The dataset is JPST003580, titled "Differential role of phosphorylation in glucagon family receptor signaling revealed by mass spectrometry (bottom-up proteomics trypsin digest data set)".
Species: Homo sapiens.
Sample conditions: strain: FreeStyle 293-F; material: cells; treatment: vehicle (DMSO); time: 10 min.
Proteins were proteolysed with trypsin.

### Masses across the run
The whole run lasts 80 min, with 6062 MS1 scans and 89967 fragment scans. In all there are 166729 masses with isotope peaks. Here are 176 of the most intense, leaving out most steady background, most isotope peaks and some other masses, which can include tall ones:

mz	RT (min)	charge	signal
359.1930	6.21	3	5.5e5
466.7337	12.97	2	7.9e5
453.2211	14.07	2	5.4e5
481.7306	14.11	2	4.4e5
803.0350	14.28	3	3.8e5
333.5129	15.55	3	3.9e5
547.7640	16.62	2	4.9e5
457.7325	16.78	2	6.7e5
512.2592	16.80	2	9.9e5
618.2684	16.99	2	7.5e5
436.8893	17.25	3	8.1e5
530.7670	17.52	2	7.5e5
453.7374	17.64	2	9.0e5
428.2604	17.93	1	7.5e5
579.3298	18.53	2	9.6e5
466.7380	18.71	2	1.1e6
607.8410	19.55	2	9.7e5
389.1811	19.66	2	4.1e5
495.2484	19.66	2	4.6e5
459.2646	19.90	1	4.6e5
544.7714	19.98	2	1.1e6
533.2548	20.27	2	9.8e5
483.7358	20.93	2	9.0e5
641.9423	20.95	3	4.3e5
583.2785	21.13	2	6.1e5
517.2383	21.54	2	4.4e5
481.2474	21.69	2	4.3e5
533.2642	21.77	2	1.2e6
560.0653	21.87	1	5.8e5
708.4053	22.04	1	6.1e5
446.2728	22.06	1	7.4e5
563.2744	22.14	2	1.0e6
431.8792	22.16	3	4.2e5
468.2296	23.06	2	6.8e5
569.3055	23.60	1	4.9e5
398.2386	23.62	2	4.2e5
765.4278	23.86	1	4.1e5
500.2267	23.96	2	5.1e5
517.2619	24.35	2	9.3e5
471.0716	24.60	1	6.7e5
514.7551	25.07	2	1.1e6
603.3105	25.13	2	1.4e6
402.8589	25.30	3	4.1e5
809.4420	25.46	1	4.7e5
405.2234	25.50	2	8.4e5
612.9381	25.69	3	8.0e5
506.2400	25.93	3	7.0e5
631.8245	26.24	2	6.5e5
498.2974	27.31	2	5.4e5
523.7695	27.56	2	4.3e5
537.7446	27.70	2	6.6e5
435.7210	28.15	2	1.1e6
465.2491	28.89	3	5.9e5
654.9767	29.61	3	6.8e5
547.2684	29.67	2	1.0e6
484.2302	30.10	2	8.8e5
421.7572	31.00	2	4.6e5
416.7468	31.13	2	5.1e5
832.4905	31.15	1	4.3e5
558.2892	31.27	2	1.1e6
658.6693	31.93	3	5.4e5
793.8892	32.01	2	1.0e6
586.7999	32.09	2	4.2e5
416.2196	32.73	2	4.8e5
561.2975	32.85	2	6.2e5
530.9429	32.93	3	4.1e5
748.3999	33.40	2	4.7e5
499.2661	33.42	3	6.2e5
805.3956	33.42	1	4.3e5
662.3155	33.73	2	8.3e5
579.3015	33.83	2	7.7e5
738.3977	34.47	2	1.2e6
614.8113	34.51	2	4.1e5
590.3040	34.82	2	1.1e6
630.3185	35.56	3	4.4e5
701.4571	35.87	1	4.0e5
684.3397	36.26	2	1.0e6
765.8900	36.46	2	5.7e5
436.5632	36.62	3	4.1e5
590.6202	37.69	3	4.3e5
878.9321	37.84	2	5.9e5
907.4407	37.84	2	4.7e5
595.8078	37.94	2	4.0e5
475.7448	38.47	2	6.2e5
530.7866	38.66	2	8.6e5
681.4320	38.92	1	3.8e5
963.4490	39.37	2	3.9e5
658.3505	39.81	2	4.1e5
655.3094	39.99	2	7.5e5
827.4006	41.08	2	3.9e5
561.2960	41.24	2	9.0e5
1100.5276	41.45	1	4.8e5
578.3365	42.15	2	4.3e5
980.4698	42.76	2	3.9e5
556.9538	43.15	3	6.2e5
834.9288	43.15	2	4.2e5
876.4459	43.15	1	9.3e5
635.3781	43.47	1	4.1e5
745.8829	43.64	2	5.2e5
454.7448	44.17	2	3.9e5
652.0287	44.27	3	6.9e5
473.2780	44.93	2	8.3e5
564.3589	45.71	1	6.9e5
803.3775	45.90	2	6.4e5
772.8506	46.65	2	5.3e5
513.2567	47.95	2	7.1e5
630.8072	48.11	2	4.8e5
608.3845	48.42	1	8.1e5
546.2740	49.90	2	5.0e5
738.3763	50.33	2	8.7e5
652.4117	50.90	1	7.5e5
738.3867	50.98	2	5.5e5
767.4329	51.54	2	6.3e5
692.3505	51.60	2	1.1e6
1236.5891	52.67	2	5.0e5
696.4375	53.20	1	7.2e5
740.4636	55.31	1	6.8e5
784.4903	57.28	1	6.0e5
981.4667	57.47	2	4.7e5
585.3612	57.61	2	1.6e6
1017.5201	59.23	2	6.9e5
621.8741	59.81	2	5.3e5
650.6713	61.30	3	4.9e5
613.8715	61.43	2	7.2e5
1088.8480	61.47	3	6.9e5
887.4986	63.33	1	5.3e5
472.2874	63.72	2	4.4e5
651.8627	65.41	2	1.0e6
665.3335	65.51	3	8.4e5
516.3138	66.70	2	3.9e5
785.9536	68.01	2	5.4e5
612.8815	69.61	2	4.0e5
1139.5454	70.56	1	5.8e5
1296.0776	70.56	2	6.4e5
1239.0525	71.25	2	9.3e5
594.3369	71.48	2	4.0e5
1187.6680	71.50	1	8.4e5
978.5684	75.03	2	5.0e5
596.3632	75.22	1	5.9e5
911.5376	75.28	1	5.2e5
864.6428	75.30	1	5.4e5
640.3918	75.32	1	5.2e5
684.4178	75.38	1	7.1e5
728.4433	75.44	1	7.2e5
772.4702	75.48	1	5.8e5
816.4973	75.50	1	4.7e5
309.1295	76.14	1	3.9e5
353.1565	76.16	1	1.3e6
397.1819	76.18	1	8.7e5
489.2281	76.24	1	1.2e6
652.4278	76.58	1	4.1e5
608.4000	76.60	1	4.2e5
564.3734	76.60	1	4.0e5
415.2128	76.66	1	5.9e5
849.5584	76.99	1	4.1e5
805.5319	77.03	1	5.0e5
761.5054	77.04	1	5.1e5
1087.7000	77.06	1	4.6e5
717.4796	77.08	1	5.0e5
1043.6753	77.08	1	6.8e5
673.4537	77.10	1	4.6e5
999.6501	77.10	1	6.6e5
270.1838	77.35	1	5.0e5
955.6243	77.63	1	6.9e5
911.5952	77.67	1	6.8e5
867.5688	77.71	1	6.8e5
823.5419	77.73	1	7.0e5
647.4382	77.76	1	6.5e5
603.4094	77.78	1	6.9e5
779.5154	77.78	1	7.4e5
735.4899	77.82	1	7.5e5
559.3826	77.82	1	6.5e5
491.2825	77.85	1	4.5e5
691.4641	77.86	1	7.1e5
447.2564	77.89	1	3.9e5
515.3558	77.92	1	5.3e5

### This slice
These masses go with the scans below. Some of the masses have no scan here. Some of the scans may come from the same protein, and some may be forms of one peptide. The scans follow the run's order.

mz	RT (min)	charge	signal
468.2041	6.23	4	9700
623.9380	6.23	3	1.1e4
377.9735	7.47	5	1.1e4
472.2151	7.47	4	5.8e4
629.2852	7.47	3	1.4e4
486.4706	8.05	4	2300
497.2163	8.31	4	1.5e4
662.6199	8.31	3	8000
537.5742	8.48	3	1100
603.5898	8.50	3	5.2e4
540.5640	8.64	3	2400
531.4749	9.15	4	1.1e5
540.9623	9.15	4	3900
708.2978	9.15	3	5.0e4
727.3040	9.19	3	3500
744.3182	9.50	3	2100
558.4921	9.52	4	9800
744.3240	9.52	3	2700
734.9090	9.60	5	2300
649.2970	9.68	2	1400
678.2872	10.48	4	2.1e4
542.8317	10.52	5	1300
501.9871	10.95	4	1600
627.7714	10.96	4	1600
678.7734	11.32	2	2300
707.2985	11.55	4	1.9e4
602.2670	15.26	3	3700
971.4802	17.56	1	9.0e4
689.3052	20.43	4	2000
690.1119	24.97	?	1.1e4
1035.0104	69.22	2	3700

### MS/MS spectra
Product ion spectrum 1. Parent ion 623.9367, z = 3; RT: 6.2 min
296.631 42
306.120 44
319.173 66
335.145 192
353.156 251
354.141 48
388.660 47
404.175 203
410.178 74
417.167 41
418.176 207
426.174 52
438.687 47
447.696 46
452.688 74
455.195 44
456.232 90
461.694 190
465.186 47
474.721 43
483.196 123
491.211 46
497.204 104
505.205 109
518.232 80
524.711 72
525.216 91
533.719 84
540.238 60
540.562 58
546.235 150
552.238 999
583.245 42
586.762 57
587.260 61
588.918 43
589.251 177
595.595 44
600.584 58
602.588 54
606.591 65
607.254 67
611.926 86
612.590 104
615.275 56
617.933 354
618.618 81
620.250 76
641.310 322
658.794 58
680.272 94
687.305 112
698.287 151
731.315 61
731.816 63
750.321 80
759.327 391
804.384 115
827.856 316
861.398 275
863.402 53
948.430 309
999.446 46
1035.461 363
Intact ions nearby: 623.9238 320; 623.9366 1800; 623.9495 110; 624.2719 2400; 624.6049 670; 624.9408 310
Explained peaks:
m/z 319.17: y3
m/z 335.15: b3-18
m/z 353.16: b3
m/z 410.18: b4
m/z 418.18: b9^2
m/z 452.69: b10-18^2
m/z 456.23: y4
m/z 461.69: b10^2
m/z 474.72: y9^2
m/z 497.20: b5
m/z 505.21: b11^2
m/z 518.23: y10^2
m/z 524.71: b12-18^2
m/z 525.22: b12-18^2 isotope
m/z 533.72: b12^2
m/z 552.24: y17^3
m/z 586.76: y11^2
m/z 587.26: y11^2 isotope
m/z 615.28: y12^2
m/z 617.93: prec-18^3
m/z 641.31: y6
m/z 658.79: y13^2
m/z 680.27: b8-18
m/z 687.31: y14^2
m/z 698.29: b8
m/z 750.32: y16-18^2
m/z 759.33: y16^2
m/z 804.38: y7
m/z 827.86: y17^2
m/z 861.40: y8
m/z 948.43: y9
m/z 1035.46: y10
ID: SQHGSGSGHSSGYGQHGSR
Reliability: 99%
Source protein: Hornerin (HRNR, Q86YZ3), a common contaminant

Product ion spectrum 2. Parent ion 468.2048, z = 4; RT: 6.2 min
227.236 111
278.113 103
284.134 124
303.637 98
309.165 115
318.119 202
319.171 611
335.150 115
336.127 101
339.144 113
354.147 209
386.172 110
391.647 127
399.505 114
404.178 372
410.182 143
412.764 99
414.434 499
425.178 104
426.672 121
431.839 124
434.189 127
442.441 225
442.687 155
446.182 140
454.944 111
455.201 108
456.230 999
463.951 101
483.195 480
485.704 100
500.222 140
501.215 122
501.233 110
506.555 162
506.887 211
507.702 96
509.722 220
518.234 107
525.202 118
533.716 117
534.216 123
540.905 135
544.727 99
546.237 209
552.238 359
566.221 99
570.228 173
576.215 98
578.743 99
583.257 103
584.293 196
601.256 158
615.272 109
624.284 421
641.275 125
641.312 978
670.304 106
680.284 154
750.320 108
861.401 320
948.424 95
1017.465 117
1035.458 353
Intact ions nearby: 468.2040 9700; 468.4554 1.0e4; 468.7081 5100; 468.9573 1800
Same neutral mass as scan 1, in a different charge state and at about the same time. Shared peaks include scan 1's y4, y6, y8, y9, y10, y10^2, y12^2 and y17^3.
Explained peaks:
m/z 278.11: int GYG
m/z 284.13: y5-17^2
m/z 319.17: y3
m/z 335.15: b3-18
m/z 336.13: b3-17
m/z 410.18: b4
m/z 414.43: y17^4
m/z 456.23: y4
m/z 463.95: prec-17^4
m/z 506.56: y16^3
m/z 506.89: y16^3 isotope
m/z 509.72: y10-17^2
m/z 518.23: y10^2
m/z 525.20: b12-17^2
m/z 533.72: b12^2
m/z 534.22: b12^2 isotope
m/z 552.24: y17^3
m/z 584.29: y5
m/z 615.27: y12^2
m/z 624.28: y6-17
m/z 641.28: b7
m/z 641.31: y6
m/z 680.28: b8-18
m/z 750.32: y16-18^2
m/z 861.40: y8
m/z 948.42: y9
m/z 1017.47: y10-18
m/z 1035.46: y10
ID: SQHGSGSGHSSGYGQHGSR
Reliability: 99%
Source protein: Hornerin (HRNR, Q86YZ3), a common contaminant

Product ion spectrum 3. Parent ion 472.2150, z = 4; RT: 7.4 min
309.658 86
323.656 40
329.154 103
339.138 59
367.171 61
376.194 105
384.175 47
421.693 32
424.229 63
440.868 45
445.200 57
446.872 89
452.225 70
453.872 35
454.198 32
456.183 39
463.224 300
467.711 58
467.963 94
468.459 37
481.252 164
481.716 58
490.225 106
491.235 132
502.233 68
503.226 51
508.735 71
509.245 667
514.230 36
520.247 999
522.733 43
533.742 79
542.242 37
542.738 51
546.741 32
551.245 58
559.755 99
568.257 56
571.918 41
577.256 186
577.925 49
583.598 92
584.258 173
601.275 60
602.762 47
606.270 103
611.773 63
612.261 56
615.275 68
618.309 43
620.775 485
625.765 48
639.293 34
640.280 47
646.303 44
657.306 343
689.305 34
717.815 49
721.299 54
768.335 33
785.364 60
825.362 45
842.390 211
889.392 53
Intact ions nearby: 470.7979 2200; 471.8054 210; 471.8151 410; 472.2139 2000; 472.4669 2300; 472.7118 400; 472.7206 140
Explained peaks:
m/z 323.66: b7^2
m/z 329.15: y7^2
m/z 339.14: b4
m/z 367.17: b8^2
m/z 376.19: y4
m/z 384.18: y8-18^2
m/z 421.69: y9^2
m/z 424.23: a5
m/z 445.20: b10-18^2
m/z 452.23: b5
m/z 454.20: b10^2
m/z 463.22: y5
m/z 467.71: prec-18^4
m/z 467.96: prec-17^4
m/z 481.25: a6
m/z 481.72: y10-17^2
m/z 490.23: y10^2
m/z 491.24: b6-18
m/z 502.23: y6-18
m/z 503.23: y6-17
m/z 509.25: b6
m/z 520.25: y6
m/z 522.73: b11^2
m/z 533.74: y11^2
m/z 542.24: b12-18^2
m/z 551.25: b12^2
m/z 568.26: y12-18^2
m/z 577.26: y12^2
m/z 583.60: y19^3
m/z 606.27: b13-18^2
m/z 611.77: y13-18^2
m/z 612.26: y13-17^2
m/z 615.28: b13^2
m/z 618.31: a7
m/z 620.78: y13^2
m/z 639.29: y7-18
m/z 640.28: y7-17
m/z 646.30: b7
m/z 657.31: y7
m/z 689.31: y14^2
m/z 717.82: y15^2
m/z 768.34: y8-17
m/z 785.36: y8
m/z 825.36: y9-17
m/z 842.39: y9
m/z 889.39: b10-18
ID: HGSGLGHSSSHGQHGSGSGR
Reliability: 99%
Source protein: Hornerin (HRNR, Q86YZ3), a common contaminant

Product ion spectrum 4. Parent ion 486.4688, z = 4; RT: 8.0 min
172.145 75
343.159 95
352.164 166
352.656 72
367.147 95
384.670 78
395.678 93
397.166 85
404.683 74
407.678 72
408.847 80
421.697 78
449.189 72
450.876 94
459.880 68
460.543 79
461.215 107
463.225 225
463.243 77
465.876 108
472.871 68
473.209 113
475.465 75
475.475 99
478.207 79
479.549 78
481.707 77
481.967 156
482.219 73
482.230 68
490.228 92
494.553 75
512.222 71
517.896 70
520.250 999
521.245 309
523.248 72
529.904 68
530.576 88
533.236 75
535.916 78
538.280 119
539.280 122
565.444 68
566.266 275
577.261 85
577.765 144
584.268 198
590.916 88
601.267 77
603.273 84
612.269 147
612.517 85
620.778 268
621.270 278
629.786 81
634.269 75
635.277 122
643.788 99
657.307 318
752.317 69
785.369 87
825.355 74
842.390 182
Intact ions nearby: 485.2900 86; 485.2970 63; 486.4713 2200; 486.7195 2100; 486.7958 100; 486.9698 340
Explained peaks:
m/z 343.16: b7-18^2
m/z 352.16: b7^2
m/z 384.67: y8-17^2
m/z 395.68: b8^2
m/z 421.70: y9^2
m/z 459.88: y14^3
m/z 463.23: y5
m/z 481.71: y10-17^2
m/z 481.97: prec-18^4
m/z 482.22: prec-17^4
m/z 490.23: y10^2
m/z 520.25: y6
m/z 566.27: b6
m/z 577.26: y12^2
m/z 612.27: y13-17^2
m/z 620.78: y13^2
m/z 635.28: b13-17^2
m/z 643.79: b13^2
m/z 657.31: y7
m/z 785.37: y8
m/z 825.36: y9-17
m/z 842.39: y9
ID: (cam)-HGSGLGHSSSHGQHGSGSGR
Reliability: 25%
Lower-ranked matches: H(cam)GSGLGHSSSHGQHGSGSGR, probability 10%
Source protein: Hornerin (HRNR, Q86YZ3), a common contaminant, if the peptide is right

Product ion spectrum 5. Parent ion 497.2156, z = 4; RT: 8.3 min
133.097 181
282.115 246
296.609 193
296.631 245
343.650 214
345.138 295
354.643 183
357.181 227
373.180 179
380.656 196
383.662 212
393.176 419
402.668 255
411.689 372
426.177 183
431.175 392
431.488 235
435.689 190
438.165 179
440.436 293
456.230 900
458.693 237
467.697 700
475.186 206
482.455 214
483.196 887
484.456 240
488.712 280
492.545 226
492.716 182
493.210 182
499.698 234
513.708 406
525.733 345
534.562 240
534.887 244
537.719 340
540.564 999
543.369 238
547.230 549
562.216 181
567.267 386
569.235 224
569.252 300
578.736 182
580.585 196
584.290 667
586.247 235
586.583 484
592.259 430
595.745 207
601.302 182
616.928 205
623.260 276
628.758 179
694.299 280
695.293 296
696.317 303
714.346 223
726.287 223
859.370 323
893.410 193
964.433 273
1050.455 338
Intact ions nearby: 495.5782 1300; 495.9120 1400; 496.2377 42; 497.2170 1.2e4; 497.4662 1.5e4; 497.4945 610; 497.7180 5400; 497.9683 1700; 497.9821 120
Explained peaks:
m/z 456.23: y4
m/z 492.55: y14^3
m/z 492.72: prec-18^4
m/z 493.21: b5-18
m/z 525.73: y9^2
m/z 540.56: y16^3
m/z 567.27: y5-17
m/z 569.25: y10^2
m/z 584.29: y5
m/z 586.25: y17^3
m/z 586.58: y17^3 isotope
m/z 859.37: y7-17
m/z 1050.46: y9
ID: TQHGSGSGHSSSYEQHGSR
Reliability: 85%
Source protein: Hornerin (HRNR, Q86YZ3), a common contaminant

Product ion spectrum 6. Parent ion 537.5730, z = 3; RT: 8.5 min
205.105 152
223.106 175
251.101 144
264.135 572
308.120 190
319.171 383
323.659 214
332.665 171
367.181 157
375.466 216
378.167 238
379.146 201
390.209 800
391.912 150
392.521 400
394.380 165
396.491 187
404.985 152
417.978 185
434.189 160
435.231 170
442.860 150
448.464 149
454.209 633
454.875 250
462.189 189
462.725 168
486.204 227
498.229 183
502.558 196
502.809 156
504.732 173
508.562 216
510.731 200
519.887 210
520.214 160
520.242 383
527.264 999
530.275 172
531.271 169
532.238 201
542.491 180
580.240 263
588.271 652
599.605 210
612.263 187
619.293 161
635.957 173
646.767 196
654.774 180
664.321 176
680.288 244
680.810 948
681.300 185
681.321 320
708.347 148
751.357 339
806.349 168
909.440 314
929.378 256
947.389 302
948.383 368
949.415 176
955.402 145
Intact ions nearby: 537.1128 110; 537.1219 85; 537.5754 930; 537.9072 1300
Explained peaks:
m/z 223.11: a2
m/z 251.10: b2
m/z 264.14: y5^2
m/z 308.12: b3
m/z 319.17: y3
m/z 323.66: y6-18^2
m/z 332.67: y6^2
m/z 367.18: y7-18^2
m/z 390.21: y4
m/z 454.21: y13^3
m/z 486.20: int YGQH
m/z 508.56: y14^3
m/z 510.73: y10-18^2
m/z 527.26: y5
m/z 588.27: y11^2
m/z 646.77: b12^2
m/z 664.32: y6
m/z 680.81: y13^2
m/z 751.36: y7
m/z 909.44: y9
m/z 929.38: b9-18
m/z 947.39: b9
ID: SYGQHESASHHASGR
Reliability: 99%
Source protein: Hornerin (HRNR, Q86YZ3), a common contaminant

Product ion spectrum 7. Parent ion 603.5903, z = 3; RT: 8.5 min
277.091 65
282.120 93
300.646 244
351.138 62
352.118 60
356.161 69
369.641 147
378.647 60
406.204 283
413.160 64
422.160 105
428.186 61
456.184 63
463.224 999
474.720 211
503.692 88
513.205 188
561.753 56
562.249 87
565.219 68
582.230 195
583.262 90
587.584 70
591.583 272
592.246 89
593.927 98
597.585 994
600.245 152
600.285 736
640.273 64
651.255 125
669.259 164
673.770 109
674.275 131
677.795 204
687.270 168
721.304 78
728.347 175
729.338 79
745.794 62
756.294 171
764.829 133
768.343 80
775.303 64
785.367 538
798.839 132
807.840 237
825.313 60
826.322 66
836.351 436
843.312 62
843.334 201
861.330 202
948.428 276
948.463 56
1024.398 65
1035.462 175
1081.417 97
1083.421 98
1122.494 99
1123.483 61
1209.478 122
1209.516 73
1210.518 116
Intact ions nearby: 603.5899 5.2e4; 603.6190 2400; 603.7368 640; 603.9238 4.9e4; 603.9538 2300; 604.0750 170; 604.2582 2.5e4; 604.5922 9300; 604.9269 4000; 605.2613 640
Explained peaks:
m/z 282.12: b3
m/z 300.65: y6^2
m/z 351.14: b4-18
m/z 356.16: y7-17^2
m/z 378.65: b9-18^2
m/z 406.20: y4
m/z 428.19: a5
m/z 456.18: b5
m/z 463.22: y5
m/z 474.72: y9^2
m/z 503.69: b11-18^2
m/z 513.21: b6
m/z 561.75: y11^2
m/z 582.23: b7-18
m/z 583.26: y6-17
m/z 597.59: prec-18^3
m/z 600.29: y6
m/z 640.27: y13-17^2
m/z 669.26: b8-18
m/z 673.77: b14^2
m/z 674.28: b14^2 isotope
m/z 687.27: b8
m/z 728.35: y7
m/z 745.79: b16^2
m/z 756.29: b9-18
m/z 768.34: y8-17
m/z 785.37: y8
m/z 798.84: y17-18^2
m/z 807.84: y17^2
m/z 836.35: y18^2
m/z 861.33: b10
m/z 948.43: y9
m/z 1024.40: b11
m/z 1035.46: y10
m/z 1081.42: b12
m/z 1122.49: y11
m/z 1209.48: b13
m/z 1209.52: y12
ID: HGSSSGSSSSYGQHGSGSR
Reliability: 99%
Source protein: Hornerin (HRNR, Q86YZ3), a common contaminant

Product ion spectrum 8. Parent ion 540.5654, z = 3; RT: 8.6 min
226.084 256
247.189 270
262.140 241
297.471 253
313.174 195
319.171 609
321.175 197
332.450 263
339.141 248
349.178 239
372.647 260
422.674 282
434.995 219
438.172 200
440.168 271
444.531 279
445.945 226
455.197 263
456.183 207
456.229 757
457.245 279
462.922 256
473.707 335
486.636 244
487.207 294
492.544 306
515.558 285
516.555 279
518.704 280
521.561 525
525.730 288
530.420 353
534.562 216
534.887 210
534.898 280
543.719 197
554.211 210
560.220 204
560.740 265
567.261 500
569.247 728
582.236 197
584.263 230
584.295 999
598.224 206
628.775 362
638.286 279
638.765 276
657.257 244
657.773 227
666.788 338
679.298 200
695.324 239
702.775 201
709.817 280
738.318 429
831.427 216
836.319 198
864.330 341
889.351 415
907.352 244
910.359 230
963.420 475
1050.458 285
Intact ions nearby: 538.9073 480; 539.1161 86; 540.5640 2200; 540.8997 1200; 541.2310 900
Compared with scan 5, this peptide measures about 366.16 Da lighter. Recurring here: that scan's y4, y5, y9, y9^2, y10^2 and y14^3.
Explained peaks:
m/z 319.17: y3
m/z 339.14: int GSGH
m/z 372.65: b9^2
m/z 456.23: y4
m/z 473.71: y8-17^2
m/z 492.54: y14^3
m/z 518.70: b11^2
m/z 525.73: y9^2
m/z 534.56: prec-18^3
m/z 534.89: prec-17^3
m/z 534.90: prec-18^3 isotope
m/z 560.74: y10-17^2
m/z 567.26: y5-17
m/z 569.25: y10^2
m/z 584.30: y5
m/z 628.78: y11-18^2
m/z 657.26: b8
m/z 657.77: y12-17^2
m/z 695.32: y6-18
m/z 709.82: y13^2
m/z 738.32: y14^2
m/z 889.35: b10-18
m/z 907.35: b10
m/z 963.42: y8
m/z 1050.46: y9
ID: GSGSGHSSSYEQHGSR
Reliability: 99%
Source protein: Hornerin (HRNR, Q86YZ3), a common contaminant

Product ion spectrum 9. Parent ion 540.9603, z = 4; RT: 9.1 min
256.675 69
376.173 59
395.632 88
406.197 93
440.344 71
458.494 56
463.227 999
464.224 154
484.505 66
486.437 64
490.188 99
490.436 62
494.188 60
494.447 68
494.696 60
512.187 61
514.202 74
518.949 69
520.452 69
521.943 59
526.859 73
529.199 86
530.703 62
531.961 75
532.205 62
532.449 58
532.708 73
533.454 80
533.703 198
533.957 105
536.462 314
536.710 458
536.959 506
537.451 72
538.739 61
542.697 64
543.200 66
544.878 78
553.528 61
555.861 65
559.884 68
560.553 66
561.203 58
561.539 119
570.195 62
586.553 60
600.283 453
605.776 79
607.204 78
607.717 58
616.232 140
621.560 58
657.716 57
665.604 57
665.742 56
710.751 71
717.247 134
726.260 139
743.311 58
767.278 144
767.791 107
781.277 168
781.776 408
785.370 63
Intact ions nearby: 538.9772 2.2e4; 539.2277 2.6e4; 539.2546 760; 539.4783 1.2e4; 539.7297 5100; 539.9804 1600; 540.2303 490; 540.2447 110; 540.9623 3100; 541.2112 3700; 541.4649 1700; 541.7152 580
Explained peaks:
m/z 463.23: y5
m/z 536.46: prec-18^4
m/z 536.71: prec-17^4
m/z 536.96: prec-17^4 isotope
m/z 600.28: y6
m/z 607.20: b13^2
m/z 717.25: b15^2
m/z 781.28: b16^2
m/z 785.37: y8
ID: GEQHGSSSGSSSSYGQHGSGSR with a calcium ion in place of two protons (+37.947 Da) (unlocalised)
Reliability: 40%
Source protein: Hornerin (HRNR, Q86YZ3), a common contaminant, if the peptide is right

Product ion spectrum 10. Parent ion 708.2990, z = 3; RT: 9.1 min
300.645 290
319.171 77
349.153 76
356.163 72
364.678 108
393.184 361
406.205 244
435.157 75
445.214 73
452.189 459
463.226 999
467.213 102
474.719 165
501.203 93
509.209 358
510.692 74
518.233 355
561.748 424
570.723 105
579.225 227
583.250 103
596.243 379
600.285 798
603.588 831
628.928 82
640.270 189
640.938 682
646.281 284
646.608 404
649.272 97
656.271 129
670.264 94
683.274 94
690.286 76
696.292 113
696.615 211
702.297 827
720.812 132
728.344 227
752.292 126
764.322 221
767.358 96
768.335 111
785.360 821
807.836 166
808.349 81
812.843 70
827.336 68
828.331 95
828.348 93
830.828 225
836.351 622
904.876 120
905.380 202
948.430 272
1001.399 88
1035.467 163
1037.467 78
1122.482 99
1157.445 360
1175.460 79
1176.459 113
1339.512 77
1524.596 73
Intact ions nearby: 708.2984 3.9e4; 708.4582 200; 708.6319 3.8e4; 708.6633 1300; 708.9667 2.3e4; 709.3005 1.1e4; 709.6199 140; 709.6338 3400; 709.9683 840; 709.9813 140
Compared with scan 7, the neutral mass is about 314.13 Da heavier. Recurring here: scan 7's y8, y9, y9^2, y10, y11, y11^2, y17^2 and y18^2. Shifted by that mass, divided by the ion's charge: that scan's b3 to 596.24 (b6 here), b6 to 827.34 (b9 here), b8 to 1001.40 (b11 here), b10 to 1175.46 (b13 here), b14^2 to 830.83 (b17^2 here).
Explained peaks:
m/z 300.65: y6^2
m/z 319.17: y3
m/z 349.15: int YGQ
m/z 356.16: y7-17^2
m/z 364.68: y7^2
m/z 393.18: y8^2
m/z 406.21: y4
m/z 435.16: b4-17
m/z 445.21: y5-18
m/z 452.19: b4
m/z 463.23: y5
m/z 474.72: y9^2
m/z 501.20: b11^2
m/z 509.21: b5
m/z 518.23: y10^2
m/z 561.75: y11^2
m/z 579.23: b6-17
m/z 583.25: y6-17
m/z 596.24: b6
m/z 600.29: y6
m/z 603.59: y19^3
m/z 640.27: y13-17^2
m/z 646.28: y20^3
m/z 683.27: b7
m/z 702.30: prec-18^3
m/z 720.81: y15^2
m/z 728.34: y7
m/z 752.29: b8-18
m/z 764.32: y16^2
m/z 767.36: y8-18
m/z 768.34: y8-17
m/z 785.36: y8
m/z 807.84: y17^2
m/z 827.34: b9
m/z 830.83: b17^2
m/z 836.35: y18^2
m/z 904.88: y19^2
m/z 905.38: y19^2 isotope
m/z 948.43: y9
m/z 1001.40: b11
m/z 1035.47: y10
m/z 1122.48: y11
m/z 1157.45: b13-18
m/z 1175.46: b13
m/z 1176.46: b13 isotope
ID: GEQHGSSSGSSSSYGQHGSGSR
Reliability: 99%
Source protein: Hornerin (HRNR, Q86YZ3), a common contaminant

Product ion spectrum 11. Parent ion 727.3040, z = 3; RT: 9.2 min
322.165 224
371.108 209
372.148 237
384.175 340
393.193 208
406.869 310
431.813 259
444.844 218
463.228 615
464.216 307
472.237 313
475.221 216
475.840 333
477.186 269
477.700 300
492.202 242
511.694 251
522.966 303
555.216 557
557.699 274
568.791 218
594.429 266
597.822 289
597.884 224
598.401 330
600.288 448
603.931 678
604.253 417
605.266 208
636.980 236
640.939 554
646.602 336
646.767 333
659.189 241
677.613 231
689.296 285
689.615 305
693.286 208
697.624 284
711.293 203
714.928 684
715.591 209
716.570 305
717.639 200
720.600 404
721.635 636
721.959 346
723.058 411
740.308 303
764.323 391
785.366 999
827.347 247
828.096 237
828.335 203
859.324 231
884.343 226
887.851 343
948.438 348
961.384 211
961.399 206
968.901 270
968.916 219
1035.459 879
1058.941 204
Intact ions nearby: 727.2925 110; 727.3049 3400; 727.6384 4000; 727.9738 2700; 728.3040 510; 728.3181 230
Explained peaks:
m/z 372.15: b3
m/z 384.18: y8-18^2
m/z 393.19: y8^2
m/z 463.23: y5
m/z 477.19: b10-18^2
m/z 600.29: y6
m/z 605.27: y12^2
m/z 721.64: prec-17^3
m/z 740.31: b7
m/z 764.32: y16^2
m/z 785.37: y8
m/z 827.35: y18-18^2
m/z 884.34: b9
m/z 887.85: b18^2
m/z 948.44: y9
m/z 968.92: y20^2
m/z 1035.46: y10
ID: (cam)-GEQHGSSSGSSSSYGQHGSGSR
Reliability: 50%
Lower-ranked matches: GE(cam)QHGSSSGSSSSYGQHGSGSR, probability 10%; GEQH(cam)GSSSGSSSSYGQHGSGSR, probability 10%
Source protein: Hornerin (HRNR, Q86YZ3), a common contaminant, if the peptide is right

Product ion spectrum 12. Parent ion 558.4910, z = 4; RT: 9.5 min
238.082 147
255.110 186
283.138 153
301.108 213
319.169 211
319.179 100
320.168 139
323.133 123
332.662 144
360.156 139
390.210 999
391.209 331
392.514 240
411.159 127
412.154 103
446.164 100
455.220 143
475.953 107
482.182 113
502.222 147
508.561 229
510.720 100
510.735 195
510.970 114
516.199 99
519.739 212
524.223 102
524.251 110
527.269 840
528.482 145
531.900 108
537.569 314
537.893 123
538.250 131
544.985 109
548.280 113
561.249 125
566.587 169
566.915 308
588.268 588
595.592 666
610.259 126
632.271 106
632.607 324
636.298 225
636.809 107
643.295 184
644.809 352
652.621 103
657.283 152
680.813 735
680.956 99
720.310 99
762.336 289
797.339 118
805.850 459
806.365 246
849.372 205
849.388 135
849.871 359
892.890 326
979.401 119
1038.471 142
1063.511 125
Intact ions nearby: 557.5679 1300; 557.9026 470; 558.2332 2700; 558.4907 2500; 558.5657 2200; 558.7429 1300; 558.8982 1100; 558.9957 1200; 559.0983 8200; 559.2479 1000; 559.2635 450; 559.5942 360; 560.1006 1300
Compared with scan 6, this peptide measures about 620.24 Da heavier. Shared peaks include that scan's y3, y4, y5, y6^2, y11^2, y13^2 and y14^3.
Explained peaks:
m/z 319.17: y3
m/z 332.66: y6^2
m/z 390.21: y4
m/z 392.51: y11^3
m/z 455.22: y9^2
m/z 508.56: y14^3
m/z 510.74: y10-18^2
m/z 516.20: b6-18
m/z 519.74: y10^2
m/z 527.27: y5
m/z 537.57: y15^3
m/z 566.59: y16^3
m/z 588.27: y11^2
m/z 595.59: y17^3
m/z 643.30: y12-18^2
m/z 657.28: y19^3
m/z 680.81: y13^2
m/z 762.34: y14^2
m/z 797.34: y15-17^2
m/z 805.85: y15^2
m/z 849.37: y16^2
m/z 849.87: y16^2 isotope
m/z 892.89: y17^2
m/z 1038.47: y10
ID: SSSGQSSSYGQHESASHHASGR
Reliability: 99%
Source protein: Hornerin (HRNR, Q86YZ3), a common contaminant

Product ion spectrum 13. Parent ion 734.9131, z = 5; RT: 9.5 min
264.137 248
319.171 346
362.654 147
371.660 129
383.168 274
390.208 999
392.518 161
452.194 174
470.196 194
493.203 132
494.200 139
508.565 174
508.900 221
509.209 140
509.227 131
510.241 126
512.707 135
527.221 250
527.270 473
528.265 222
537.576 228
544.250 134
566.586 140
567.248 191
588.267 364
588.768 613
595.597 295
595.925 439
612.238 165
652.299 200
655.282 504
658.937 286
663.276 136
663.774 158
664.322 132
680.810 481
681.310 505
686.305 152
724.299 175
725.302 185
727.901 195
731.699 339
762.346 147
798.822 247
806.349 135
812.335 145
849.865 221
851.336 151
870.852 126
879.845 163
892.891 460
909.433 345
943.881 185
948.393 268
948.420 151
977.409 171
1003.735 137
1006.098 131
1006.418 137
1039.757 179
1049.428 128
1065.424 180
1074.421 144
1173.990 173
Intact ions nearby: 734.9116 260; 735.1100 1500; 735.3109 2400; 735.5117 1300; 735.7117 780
Against scan 12, the neutral mass is about 1439.59 Da heavier. The peaks in common include that scan's y11^3, y13^2, y14^2, y14^3, y15^3, y16^3, y17^2 and y17^3.
Explained peaks:
m/z 264.14: y5^2
m/z 319.17: y3
m/z 362.65: b8-18^2
m/z 371.66: b8^2
m/z 383.17: b4
m/z 390.21: y4
m/z 392.52: y11^3
m/z 452.19: b5-18
m/z 470.20: b5
m/z 493.20: b11-18^2
m/z 508.57: y14^3
m/z 508.90: y14^3 isotope
m/z 509.21: b6-18
m/z 510.24: y5-17
m/z 527.22: b6
m/z 527.27: y5
m/z 537.58: y15^3
m/z 566.59: y16^3
m/z 588.27: y11^2
m/z 595.60: y17^3
m/z 652.30: y12^2
m/z 655.28: b7
m/z 663.28: b14^2
m/z 663.77: b14^2 isotope
m/z 664.32: y6
m/z 680.81: y13^2
m/z 681.31: y13^2 isotope
m/z 686.31: y20^3
m/z 724.30: b8-18
m/z 762.35: y14^2
m/z 798.82: b17-18^2
m/z 851.34: b18^2
m/z 870.85: b19-18^2
m/z 879.85: b19^2
m/z 892.89: y17^2
m/z 909.43: y9
m/z 943.88: b20^2
m/z 948.39: y18-17^2
m/z 1006.10: y30^3
m/z 1065.42: b23-18^2
m/z 1074.42: b23^2
ID: HGSTSGQSSSSGQHDSSSGQSSSYGQHESASHHASGR
Reliability: 99%
Source protein: Hornerin (HRNR, Q86YZ3), a common contaminant

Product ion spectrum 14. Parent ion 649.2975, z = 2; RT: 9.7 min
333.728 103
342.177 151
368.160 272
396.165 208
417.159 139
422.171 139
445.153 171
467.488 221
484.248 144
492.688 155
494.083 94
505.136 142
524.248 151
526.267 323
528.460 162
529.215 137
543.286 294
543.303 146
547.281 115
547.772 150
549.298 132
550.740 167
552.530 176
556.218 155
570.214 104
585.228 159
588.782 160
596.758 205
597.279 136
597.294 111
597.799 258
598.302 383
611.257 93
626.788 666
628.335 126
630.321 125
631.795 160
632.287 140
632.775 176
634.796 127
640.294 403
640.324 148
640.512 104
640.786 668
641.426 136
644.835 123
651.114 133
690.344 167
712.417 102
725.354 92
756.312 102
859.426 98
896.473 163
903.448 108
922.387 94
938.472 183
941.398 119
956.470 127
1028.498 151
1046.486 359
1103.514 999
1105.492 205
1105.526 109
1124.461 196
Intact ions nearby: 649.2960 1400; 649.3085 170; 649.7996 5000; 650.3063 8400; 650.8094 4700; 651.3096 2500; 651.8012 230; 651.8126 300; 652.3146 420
Explained peaks:
m/z 342.18: y3-17
m/z 396.17: b4
m/z 526.27: y5-17
m/z 543.29: y5
m/z 630.32: y6
m/z 640.29: prec-18^2
m/z 640.79: prec-17^2
m/z 1046.49: y11
m/z 1103.51: y12
ID: (cam)-HGSGSGQSPSPSR
Reliability: 30%
Lower-ranked matches: H(cam)GSGSGQSPSPSR, probability 10%
Source protein: Hornerin (HRNR, Q86YZ3), a common contaminant, if the peptide is right

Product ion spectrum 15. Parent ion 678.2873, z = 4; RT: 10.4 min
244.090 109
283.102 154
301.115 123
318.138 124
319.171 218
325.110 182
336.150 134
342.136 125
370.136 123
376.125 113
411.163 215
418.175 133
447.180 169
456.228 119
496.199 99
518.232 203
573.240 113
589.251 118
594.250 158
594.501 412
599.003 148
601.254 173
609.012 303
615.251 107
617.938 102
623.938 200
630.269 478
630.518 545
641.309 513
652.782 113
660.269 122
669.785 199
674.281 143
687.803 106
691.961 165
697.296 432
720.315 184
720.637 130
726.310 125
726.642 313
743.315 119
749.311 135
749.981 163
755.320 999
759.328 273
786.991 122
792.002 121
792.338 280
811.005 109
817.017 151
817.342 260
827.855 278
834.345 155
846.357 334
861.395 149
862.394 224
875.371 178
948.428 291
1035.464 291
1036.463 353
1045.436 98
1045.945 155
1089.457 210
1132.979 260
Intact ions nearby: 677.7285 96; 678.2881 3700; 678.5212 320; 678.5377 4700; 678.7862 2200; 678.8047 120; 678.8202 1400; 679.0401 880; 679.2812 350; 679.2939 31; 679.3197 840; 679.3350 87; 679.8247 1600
Compared with scan 2, the neutral mass is about 840.33 Da heavier. The peaks in common include scan 2's y3, y4, y6, y8, y9, y10 and y10^2.
Explained peaks:
m/z 244.09: b3-18
m/z 301.12: b4-18
m/z 319.17: y3
m/z 447.18: b5
m/z 456.23: y4
m/z 518.23: y10^2
m/z 623.94: y19^3
m/z 641.31: y6
m/z 660.27: b8-18
m/z 697.30: y21^3
m/z 726.31: y22^3
m/z 726.64: y22^3 isotope
m/z 755.32: y23^3
m/z 759.33: y16^2
m/z 817.02: y25^3
m/z 827.86: y17^2
m/z 861.40: y8
m/z 948.43: y9
m/z 1035.46: y10
m/z 1036.46: y10 isotope
m/z 1045.44: y21^2
m/z 1045.95: y21^2 isotope
ID: SSSGQSSGYSQHGSGSGHSSGYGQHGSR
Reliability: 90%
Source protein: Hornerin (HRNR, Q86YZ3), a common contaminant

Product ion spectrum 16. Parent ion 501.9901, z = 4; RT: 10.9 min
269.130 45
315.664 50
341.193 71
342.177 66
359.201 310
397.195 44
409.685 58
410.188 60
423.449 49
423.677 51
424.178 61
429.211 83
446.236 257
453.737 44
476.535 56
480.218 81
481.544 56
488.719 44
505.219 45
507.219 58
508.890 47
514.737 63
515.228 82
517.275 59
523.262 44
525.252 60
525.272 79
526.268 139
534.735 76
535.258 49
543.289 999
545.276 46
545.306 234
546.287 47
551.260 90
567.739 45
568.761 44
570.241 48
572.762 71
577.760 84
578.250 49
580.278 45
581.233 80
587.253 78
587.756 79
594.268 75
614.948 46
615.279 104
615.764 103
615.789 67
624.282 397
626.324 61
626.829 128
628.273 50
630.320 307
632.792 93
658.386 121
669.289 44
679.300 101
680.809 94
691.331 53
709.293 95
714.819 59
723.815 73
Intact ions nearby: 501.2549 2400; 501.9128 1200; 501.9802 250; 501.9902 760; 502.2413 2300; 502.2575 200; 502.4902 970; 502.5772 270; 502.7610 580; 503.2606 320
Explained peaks:
m/z 315.66: y6^2
m/z 341.19: y3-18
m/z 342.18: y3-17
m/z 359.20: y3
m/z 429.21: y4-17
m/z 446.24: y4
m/z 480.22: b9^2
m/z 514.74: b10-18^2
m/z 515.23: b10-17^2
m/z 525.27: y5-18
m/z 526.27: y5-17
m/z 543.29: y5
m/z 580.28: b5
m/z 587.25: b12-17^2
m/z 587.76: b12-17^2 isotope
m/z 615.28: b13-18^2
m/z 615.76: b13-17^2
m/z 624.28: b13^2
m/z 630.32: y6
m/z 679.30: b14-18^2
ID: (cam)-QSLGHGQHGSGSGQSPSPSR
Reliability: 30%
Source protein: Hornerin (HRNR, Q86YZ3), a common contaminant, if the peptide is right

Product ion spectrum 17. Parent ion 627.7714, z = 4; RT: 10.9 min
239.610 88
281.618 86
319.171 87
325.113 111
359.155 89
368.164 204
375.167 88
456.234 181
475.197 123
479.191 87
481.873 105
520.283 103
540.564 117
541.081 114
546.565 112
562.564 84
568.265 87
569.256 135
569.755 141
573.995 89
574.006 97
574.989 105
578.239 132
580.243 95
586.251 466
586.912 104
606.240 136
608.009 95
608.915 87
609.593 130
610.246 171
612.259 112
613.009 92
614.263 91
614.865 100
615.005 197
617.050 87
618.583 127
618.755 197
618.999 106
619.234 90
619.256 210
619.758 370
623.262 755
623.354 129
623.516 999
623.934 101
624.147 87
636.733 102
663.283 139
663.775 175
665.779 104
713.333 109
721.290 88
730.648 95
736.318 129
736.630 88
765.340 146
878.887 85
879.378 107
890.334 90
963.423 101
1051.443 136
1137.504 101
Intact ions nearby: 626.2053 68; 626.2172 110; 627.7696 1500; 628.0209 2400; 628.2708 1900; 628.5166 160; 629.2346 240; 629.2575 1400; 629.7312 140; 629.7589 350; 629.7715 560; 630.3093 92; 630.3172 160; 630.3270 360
Relative to scan 5, the neutral mass is about 522.22 Da heavier. Shared peaks include that scan's y4, y10^2, y16^3 and y17^3.
Explained peaks:
m/z 319.17: y3
m/z 456.23: y4
m/z 540.56: y16^3
m/z 569.26: y10^2
m/z 569.76: y10^2 isotope
m/z 574.00: y22^4
m/z 580.24: b12-18^2
m/z 586.25: y17^3
m/z 606.24: b6-18
m/z 623.26: prec-18^4
m/z 623.52: prec-17^4
m/z 713.33: y6
m/z 721.29: b15-17^2
m/z 878.89: y17^2
m/z 963.42: y8
m/z 1137.50: y10
ID: QSSGYTQHGSGSGHSSSYEQHGSR
Reliability: 60%
Source protein: Hornerin (HRNR, Q86YZ3), a common contaminant, if the peptide is right

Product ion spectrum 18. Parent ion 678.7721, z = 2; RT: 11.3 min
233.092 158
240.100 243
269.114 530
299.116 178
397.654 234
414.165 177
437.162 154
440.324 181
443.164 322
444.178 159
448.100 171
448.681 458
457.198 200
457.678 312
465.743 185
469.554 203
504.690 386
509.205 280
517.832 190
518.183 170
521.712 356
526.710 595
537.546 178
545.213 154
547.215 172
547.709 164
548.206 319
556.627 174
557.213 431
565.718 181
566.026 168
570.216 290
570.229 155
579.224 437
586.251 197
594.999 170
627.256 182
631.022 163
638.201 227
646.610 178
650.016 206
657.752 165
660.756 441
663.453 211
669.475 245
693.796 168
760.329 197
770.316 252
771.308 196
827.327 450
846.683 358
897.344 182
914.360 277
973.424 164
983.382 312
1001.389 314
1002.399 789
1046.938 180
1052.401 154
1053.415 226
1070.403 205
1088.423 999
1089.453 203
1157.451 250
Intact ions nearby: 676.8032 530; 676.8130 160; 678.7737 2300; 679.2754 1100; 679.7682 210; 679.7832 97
Against scan 10, the neutral mass is about 766.35 Da lighter. The peaks in common include that scan's b5, b9 and b11. Shifted by that mass, divided by the ion's charge: scan 10's y10 to 269.11 (y2 here), y19^2 to 521.71 (y11^2 here).
Explained peaks:
m/z 269.11: y2
m/z 414.17: b9^2
m/z 448.68: b10-18^2
m/z 457.68: b10^2
m/z 509.21: b5
m/z 521.71: y11^2
m/z 579.22: b6-17
m/z 770.32: b8
m/z 827.33: b9
m/z 897.34: b10-17
m/z 914.36: b10
m/z 983.38: b11-18
m/z 1001.39: b11
m/z 1070.40: b12-18
m/z 1088.42: b12
m/z 1157.45: b13-18
ID: GEQHGSSSGSSSSY
Reliability: 99%
Source protein: Hornerin (HRNR, Q86YZ3), a common contaminant

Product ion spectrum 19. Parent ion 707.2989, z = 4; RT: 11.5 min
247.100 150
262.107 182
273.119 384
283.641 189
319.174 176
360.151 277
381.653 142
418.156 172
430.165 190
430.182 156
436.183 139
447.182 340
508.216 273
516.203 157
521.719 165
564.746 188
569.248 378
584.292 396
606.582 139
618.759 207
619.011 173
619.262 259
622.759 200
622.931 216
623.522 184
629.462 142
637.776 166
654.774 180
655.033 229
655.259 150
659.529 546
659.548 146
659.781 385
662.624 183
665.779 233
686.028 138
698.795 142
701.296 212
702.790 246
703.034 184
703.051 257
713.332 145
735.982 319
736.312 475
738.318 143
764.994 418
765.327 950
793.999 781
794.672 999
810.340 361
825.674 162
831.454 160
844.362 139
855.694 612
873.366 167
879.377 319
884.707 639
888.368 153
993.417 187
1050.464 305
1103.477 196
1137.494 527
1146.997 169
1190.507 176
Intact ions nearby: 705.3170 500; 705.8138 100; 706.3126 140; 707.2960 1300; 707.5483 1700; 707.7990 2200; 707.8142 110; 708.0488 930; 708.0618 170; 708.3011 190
Against scan 5, this peptide measures about 840.33 Da heavier. The peaks in common include that scan's y5, y9 and y10^2.
Explained peaks:
m/z 262.11: b3
m/z 273.12: int SGQ
m/z 283.64: y5-18^2
m/z 319.17: y3
m/z 360.15: int SSGQ
m/z 430.17: b5-17
m/z 430.18: y7-17^2
m/z 447.18: b5
m/z 516.20: b6-18
m/z 569.25: y10^2
m/z 584.29: y5
m/z 637.78: y11^2
m/z 662.62: y19^3
m/z 701.30: y13-17^2
m/z 702.79: prec-18^4
m/z 703.03: prec-17^4
m/z 713.33: y6
m/z 735.98: y21^3
m/z 736.31: y21^3 isotope
m/z 738.32: y14^2
m/z 764.99: y22^3
m/z 765.33: y22^3 isotope
m/z 794.00: y23^3
m/z 810.34: y16^2
m/z 855.69: b26^3
m/z 884.71: b27^3
m/z 993.42: y19^2
m/z 1050.46: y9
m/z 1103.48: y21^2
m/z 1137.49: y10
m/z 1147.00: y22^2
m/z 1190.51: y23^2
ID: SSSGQSSGYTQHGSGSGHSSSYEQHGSR
Reliability: 99%
Source protein: Hornerin (HRNR, Q86YZ3), a common contaminant

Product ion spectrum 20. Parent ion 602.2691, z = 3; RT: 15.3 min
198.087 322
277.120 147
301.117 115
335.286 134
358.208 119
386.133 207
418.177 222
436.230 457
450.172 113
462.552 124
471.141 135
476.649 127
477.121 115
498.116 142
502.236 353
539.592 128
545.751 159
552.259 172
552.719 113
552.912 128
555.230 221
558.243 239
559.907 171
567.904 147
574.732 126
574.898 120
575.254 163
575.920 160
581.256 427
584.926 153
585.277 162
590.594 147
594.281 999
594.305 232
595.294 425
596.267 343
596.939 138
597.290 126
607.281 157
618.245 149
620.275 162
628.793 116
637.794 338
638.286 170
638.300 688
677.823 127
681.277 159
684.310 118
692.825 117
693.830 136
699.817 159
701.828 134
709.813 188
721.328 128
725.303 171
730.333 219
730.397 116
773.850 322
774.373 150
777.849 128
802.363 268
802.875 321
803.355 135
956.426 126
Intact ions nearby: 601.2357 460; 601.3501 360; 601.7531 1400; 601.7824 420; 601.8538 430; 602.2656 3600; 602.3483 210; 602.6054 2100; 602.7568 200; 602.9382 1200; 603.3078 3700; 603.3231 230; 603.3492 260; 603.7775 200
Explained peaks:
m/z 436.23: y4
m/z 502.24: y10^2
m/z 545.75: y11^2
m/z 585.28: y12-18^2
m/z 594.28: y12^2
m/z 594.31: y6
m/z 596.27: prec-18^3
m/z 618.25: b7
m/z 628.79: y13-18^2
m/z 637.79: y13^2
m/z 692.83: y14-18^2
m/z 701.83: y14^2
m/z 721.33: y15-18^2
m/z 730.33: y15^2
m/z 773.85: y16^2
m/z 802.36: y17^2
ID: (cam)-GSGSGQSPSSGQHGTGFGR
Reliability: 70%
Source protein: Hornerin (HRNR, Q86YZ3), a common contaminant, if the peptide is right

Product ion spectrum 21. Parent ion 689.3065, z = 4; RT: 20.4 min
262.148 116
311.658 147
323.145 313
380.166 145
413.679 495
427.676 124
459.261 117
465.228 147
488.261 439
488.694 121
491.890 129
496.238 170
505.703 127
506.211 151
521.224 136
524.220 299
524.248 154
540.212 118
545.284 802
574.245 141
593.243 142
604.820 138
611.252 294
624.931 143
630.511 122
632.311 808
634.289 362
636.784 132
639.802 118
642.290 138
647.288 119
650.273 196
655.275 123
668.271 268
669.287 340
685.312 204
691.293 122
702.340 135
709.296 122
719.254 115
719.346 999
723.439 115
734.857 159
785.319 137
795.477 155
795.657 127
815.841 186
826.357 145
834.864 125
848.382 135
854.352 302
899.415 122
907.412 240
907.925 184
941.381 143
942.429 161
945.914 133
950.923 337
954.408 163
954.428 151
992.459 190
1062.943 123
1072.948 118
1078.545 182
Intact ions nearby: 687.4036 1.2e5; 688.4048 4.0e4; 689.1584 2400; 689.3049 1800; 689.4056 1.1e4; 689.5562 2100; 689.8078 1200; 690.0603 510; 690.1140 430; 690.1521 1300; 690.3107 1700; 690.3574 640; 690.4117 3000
Explained peaks:
m/z 323.15: b3
m/z 380.17: b4
m/z 427.68: b9^2
m/z 488.26: y4
m/z 496.24: y10^2
m/z 505.70: b11-18^2
m/z 506.21: b6-18
m/z 524.22: b6
m/z 545.28: y5
m/z 593.24: b7-18
m/z 611.25: b7
m/z 632.31: y6
m/z 634.29: y20^3
m/z 668.27: b8
m/z 719.35: y7
m/z 734.86: y15^2
m/z 826.36: a9
m/z 854.35: b9
m/z 907.41: y19^2
m/z 941.38: b10
m/z 942.43: y20-17^2
m/z 950.92: y20^2
m/z 954.41: b21^2
ID: GQHGSGSGWSSSNGPHGSVSGQSSGFGHK
Reliability: 99%
Source protein: Hornerin (HRNR, Q86YZ3), a common contaminant

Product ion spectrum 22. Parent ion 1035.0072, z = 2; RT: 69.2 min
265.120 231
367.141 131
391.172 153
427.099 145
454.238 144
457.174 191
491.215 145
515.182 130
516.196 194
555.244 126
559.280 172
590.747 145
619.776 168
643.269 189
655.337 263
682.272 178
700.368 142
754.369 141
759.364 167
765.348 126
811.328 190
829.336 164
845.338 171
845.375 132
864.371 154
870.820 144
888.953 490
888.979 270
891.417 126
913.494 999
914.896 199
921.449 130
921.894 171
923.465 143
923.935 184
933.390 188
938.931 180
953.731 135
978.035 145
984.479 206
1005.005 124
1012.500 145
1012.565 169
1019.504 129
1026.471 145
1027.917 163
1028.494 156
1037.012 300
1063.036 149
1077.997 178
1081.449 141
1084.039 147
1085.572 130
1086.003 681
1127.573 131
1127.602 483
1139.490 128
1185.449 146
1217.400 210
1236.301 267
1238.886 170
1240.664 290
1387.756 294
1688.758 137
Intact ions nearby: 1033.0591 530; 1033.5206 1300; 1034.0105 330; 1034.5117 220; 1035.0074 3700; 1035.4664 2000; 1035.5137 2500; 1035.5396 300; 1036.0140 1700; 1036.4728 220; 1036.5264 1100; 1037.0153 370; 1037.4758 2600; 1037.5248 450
Explained peaks:
m/z 265.12: a2
m/z 555.24: int PDLDN
m/z 682.27: b5
m/z 765.35: int PEYFLD
m/z 811.33: b6-18
m/z 829.34: b6
m/z 888.95: y15^2
m/z 913.49: y8
m/z 1012.57: y9
m/z 1127.60: y10
m/z 1240.66: y11
m/z 1387.76: y12
ID: EYPEYFLDVPDLDNVIK
Reliability: 90%
Source protein: Very-long-chain 3-oxoacyl-CoA reductase (HSD17B12, Q53GQ0)

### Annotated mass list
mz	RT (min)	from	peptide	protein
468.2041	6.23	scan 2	SQHGSGSGHSSGYGQHGSR	HRNR, a contaminant
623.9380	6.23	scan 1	SQHGSGSGHSSGYGQHGSR	HRNR, a contaminant
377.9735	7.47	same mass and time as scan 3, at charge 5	HGSGLGHSSSHGQHGSGSGR	HRNR, a contaminant
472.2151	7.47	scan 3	HGSGLGHSSSHGQHGSGSGR	HRNR, a contaminant
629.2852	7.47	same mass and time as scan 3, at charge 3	HGSGLGHSSSHGQHGSGSGR	HRNR, a contaminant
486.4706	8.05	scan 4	(cam)-HGSGLGHSSSHGQHGSGSGR (only a guess)	HRNR, a contaminant, if the peptide is right
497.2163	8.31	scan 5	TQHGSGSGHSSSYEQHGSR	HRNR, a contaminant
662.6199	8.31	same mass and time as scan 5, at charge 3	TQHGSGSGHSSSYEQHGSR	HRNR, a contaminant
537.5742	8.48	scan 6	SYGQHESASHHASGR	HRNR, a contaminant
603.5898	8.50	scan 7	HGSSSGSSSSYGQHGSGSR	HRNR, a contaminant
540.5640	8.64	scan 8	GSGSGHSSSYEQHGSR	HRNR, a contaminant
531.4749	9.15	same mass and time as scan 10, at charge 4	GEQHGSSSGSSSSYGQHGSGSR	HRNR, a contaminant
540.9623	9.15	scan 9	GEQHGSSSGSSSSYGQHGSGSR with a calcium ion in place of two protons (+37.947 Da) (unlocalised) (only a guess)	HRNR, a contaminant, if the peptide is right
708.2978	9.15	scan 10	GEQHGSSSGSSSSYGQHGSGSR	HRNR, a contaminant
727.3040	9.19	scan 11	(cam)-GEQHGSSSGSSSSYGQHGSGSR (only a guess)	HRNR, a contaminant, if the peptide is right
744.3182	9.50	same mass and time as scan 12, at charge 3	SSSGQSSSYGQHESASHHASGR	HRNR, a contaminant
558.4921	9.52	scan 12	SSSGQSSSYGQHESASHHASGR	HRNR, a contaminant
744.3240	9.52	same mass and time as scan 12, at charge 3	SSSGQSSSYGQHESASHHASGR	HRNR, a contaminant
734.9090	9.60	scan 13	HGSTSGQSSSSGQHDSSSGQSSSYGQHESASHHASGR	HRNR, a contaminant
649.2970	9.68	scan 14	(cam)-HGSGSGQSPSPSR (only a guess)	HRNR, a contaminant, if the peptide is right
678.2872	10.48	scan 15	SSSGQSSGYSQHGSGSGHSSGYGQHGSR	HRNR, a contaminant
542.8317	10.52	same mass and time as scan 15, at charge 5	SSSGQSSGYSQHGSGSGHSSGYGQHGSR	HRNR, a contaminant
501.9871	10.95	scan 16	(cam)-QSLGHGQHGSGSGQSPSPSR (only a guess)	HRNR, a contaminant, if the peptide is right
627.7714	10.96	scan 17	QSSGYTQHGSGSGHSSSYEQHGSR (uncertain)	HRNR, a contaminant, if the peptide is right
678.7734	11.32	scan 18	GEQHGSSSGSSSSY	HRNR, a contaminant
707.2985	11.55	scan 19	SSSGQSSGYTQHGSGSGHSSSYEQHGSR	HRNR, a contaminant
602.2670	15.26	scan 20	(cam)-GSGSGQSPSSGQHGTGFGR (uncertain)	HRNR, a contaminant, if the peptide is right
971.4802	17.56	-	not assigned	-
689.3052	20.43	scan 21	GQHGSGSGWSSSNGPHGSVSGQSSGFGHK	HRNR, a contaminant
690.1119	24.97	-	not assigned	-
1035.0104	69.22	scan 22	EYPEYFLDVPDLDNVIK	HSD17B12

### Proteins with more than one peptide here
- Scans 1, 2, 3, 5, 6, 7, 8, 10, 12, 13, 15, 18, 19 and 21: 13 peptides of Hornerin (HRNR, Q86YZ3), a common contaminant. These scans cover residues 236-263, 676-704, 844-880, 936-963, 973-991, 1248-1267 and 1910-1931 of its 2850 residues. Scans 4, 9, 11, 14, 16, 17 and 20 may belong here too.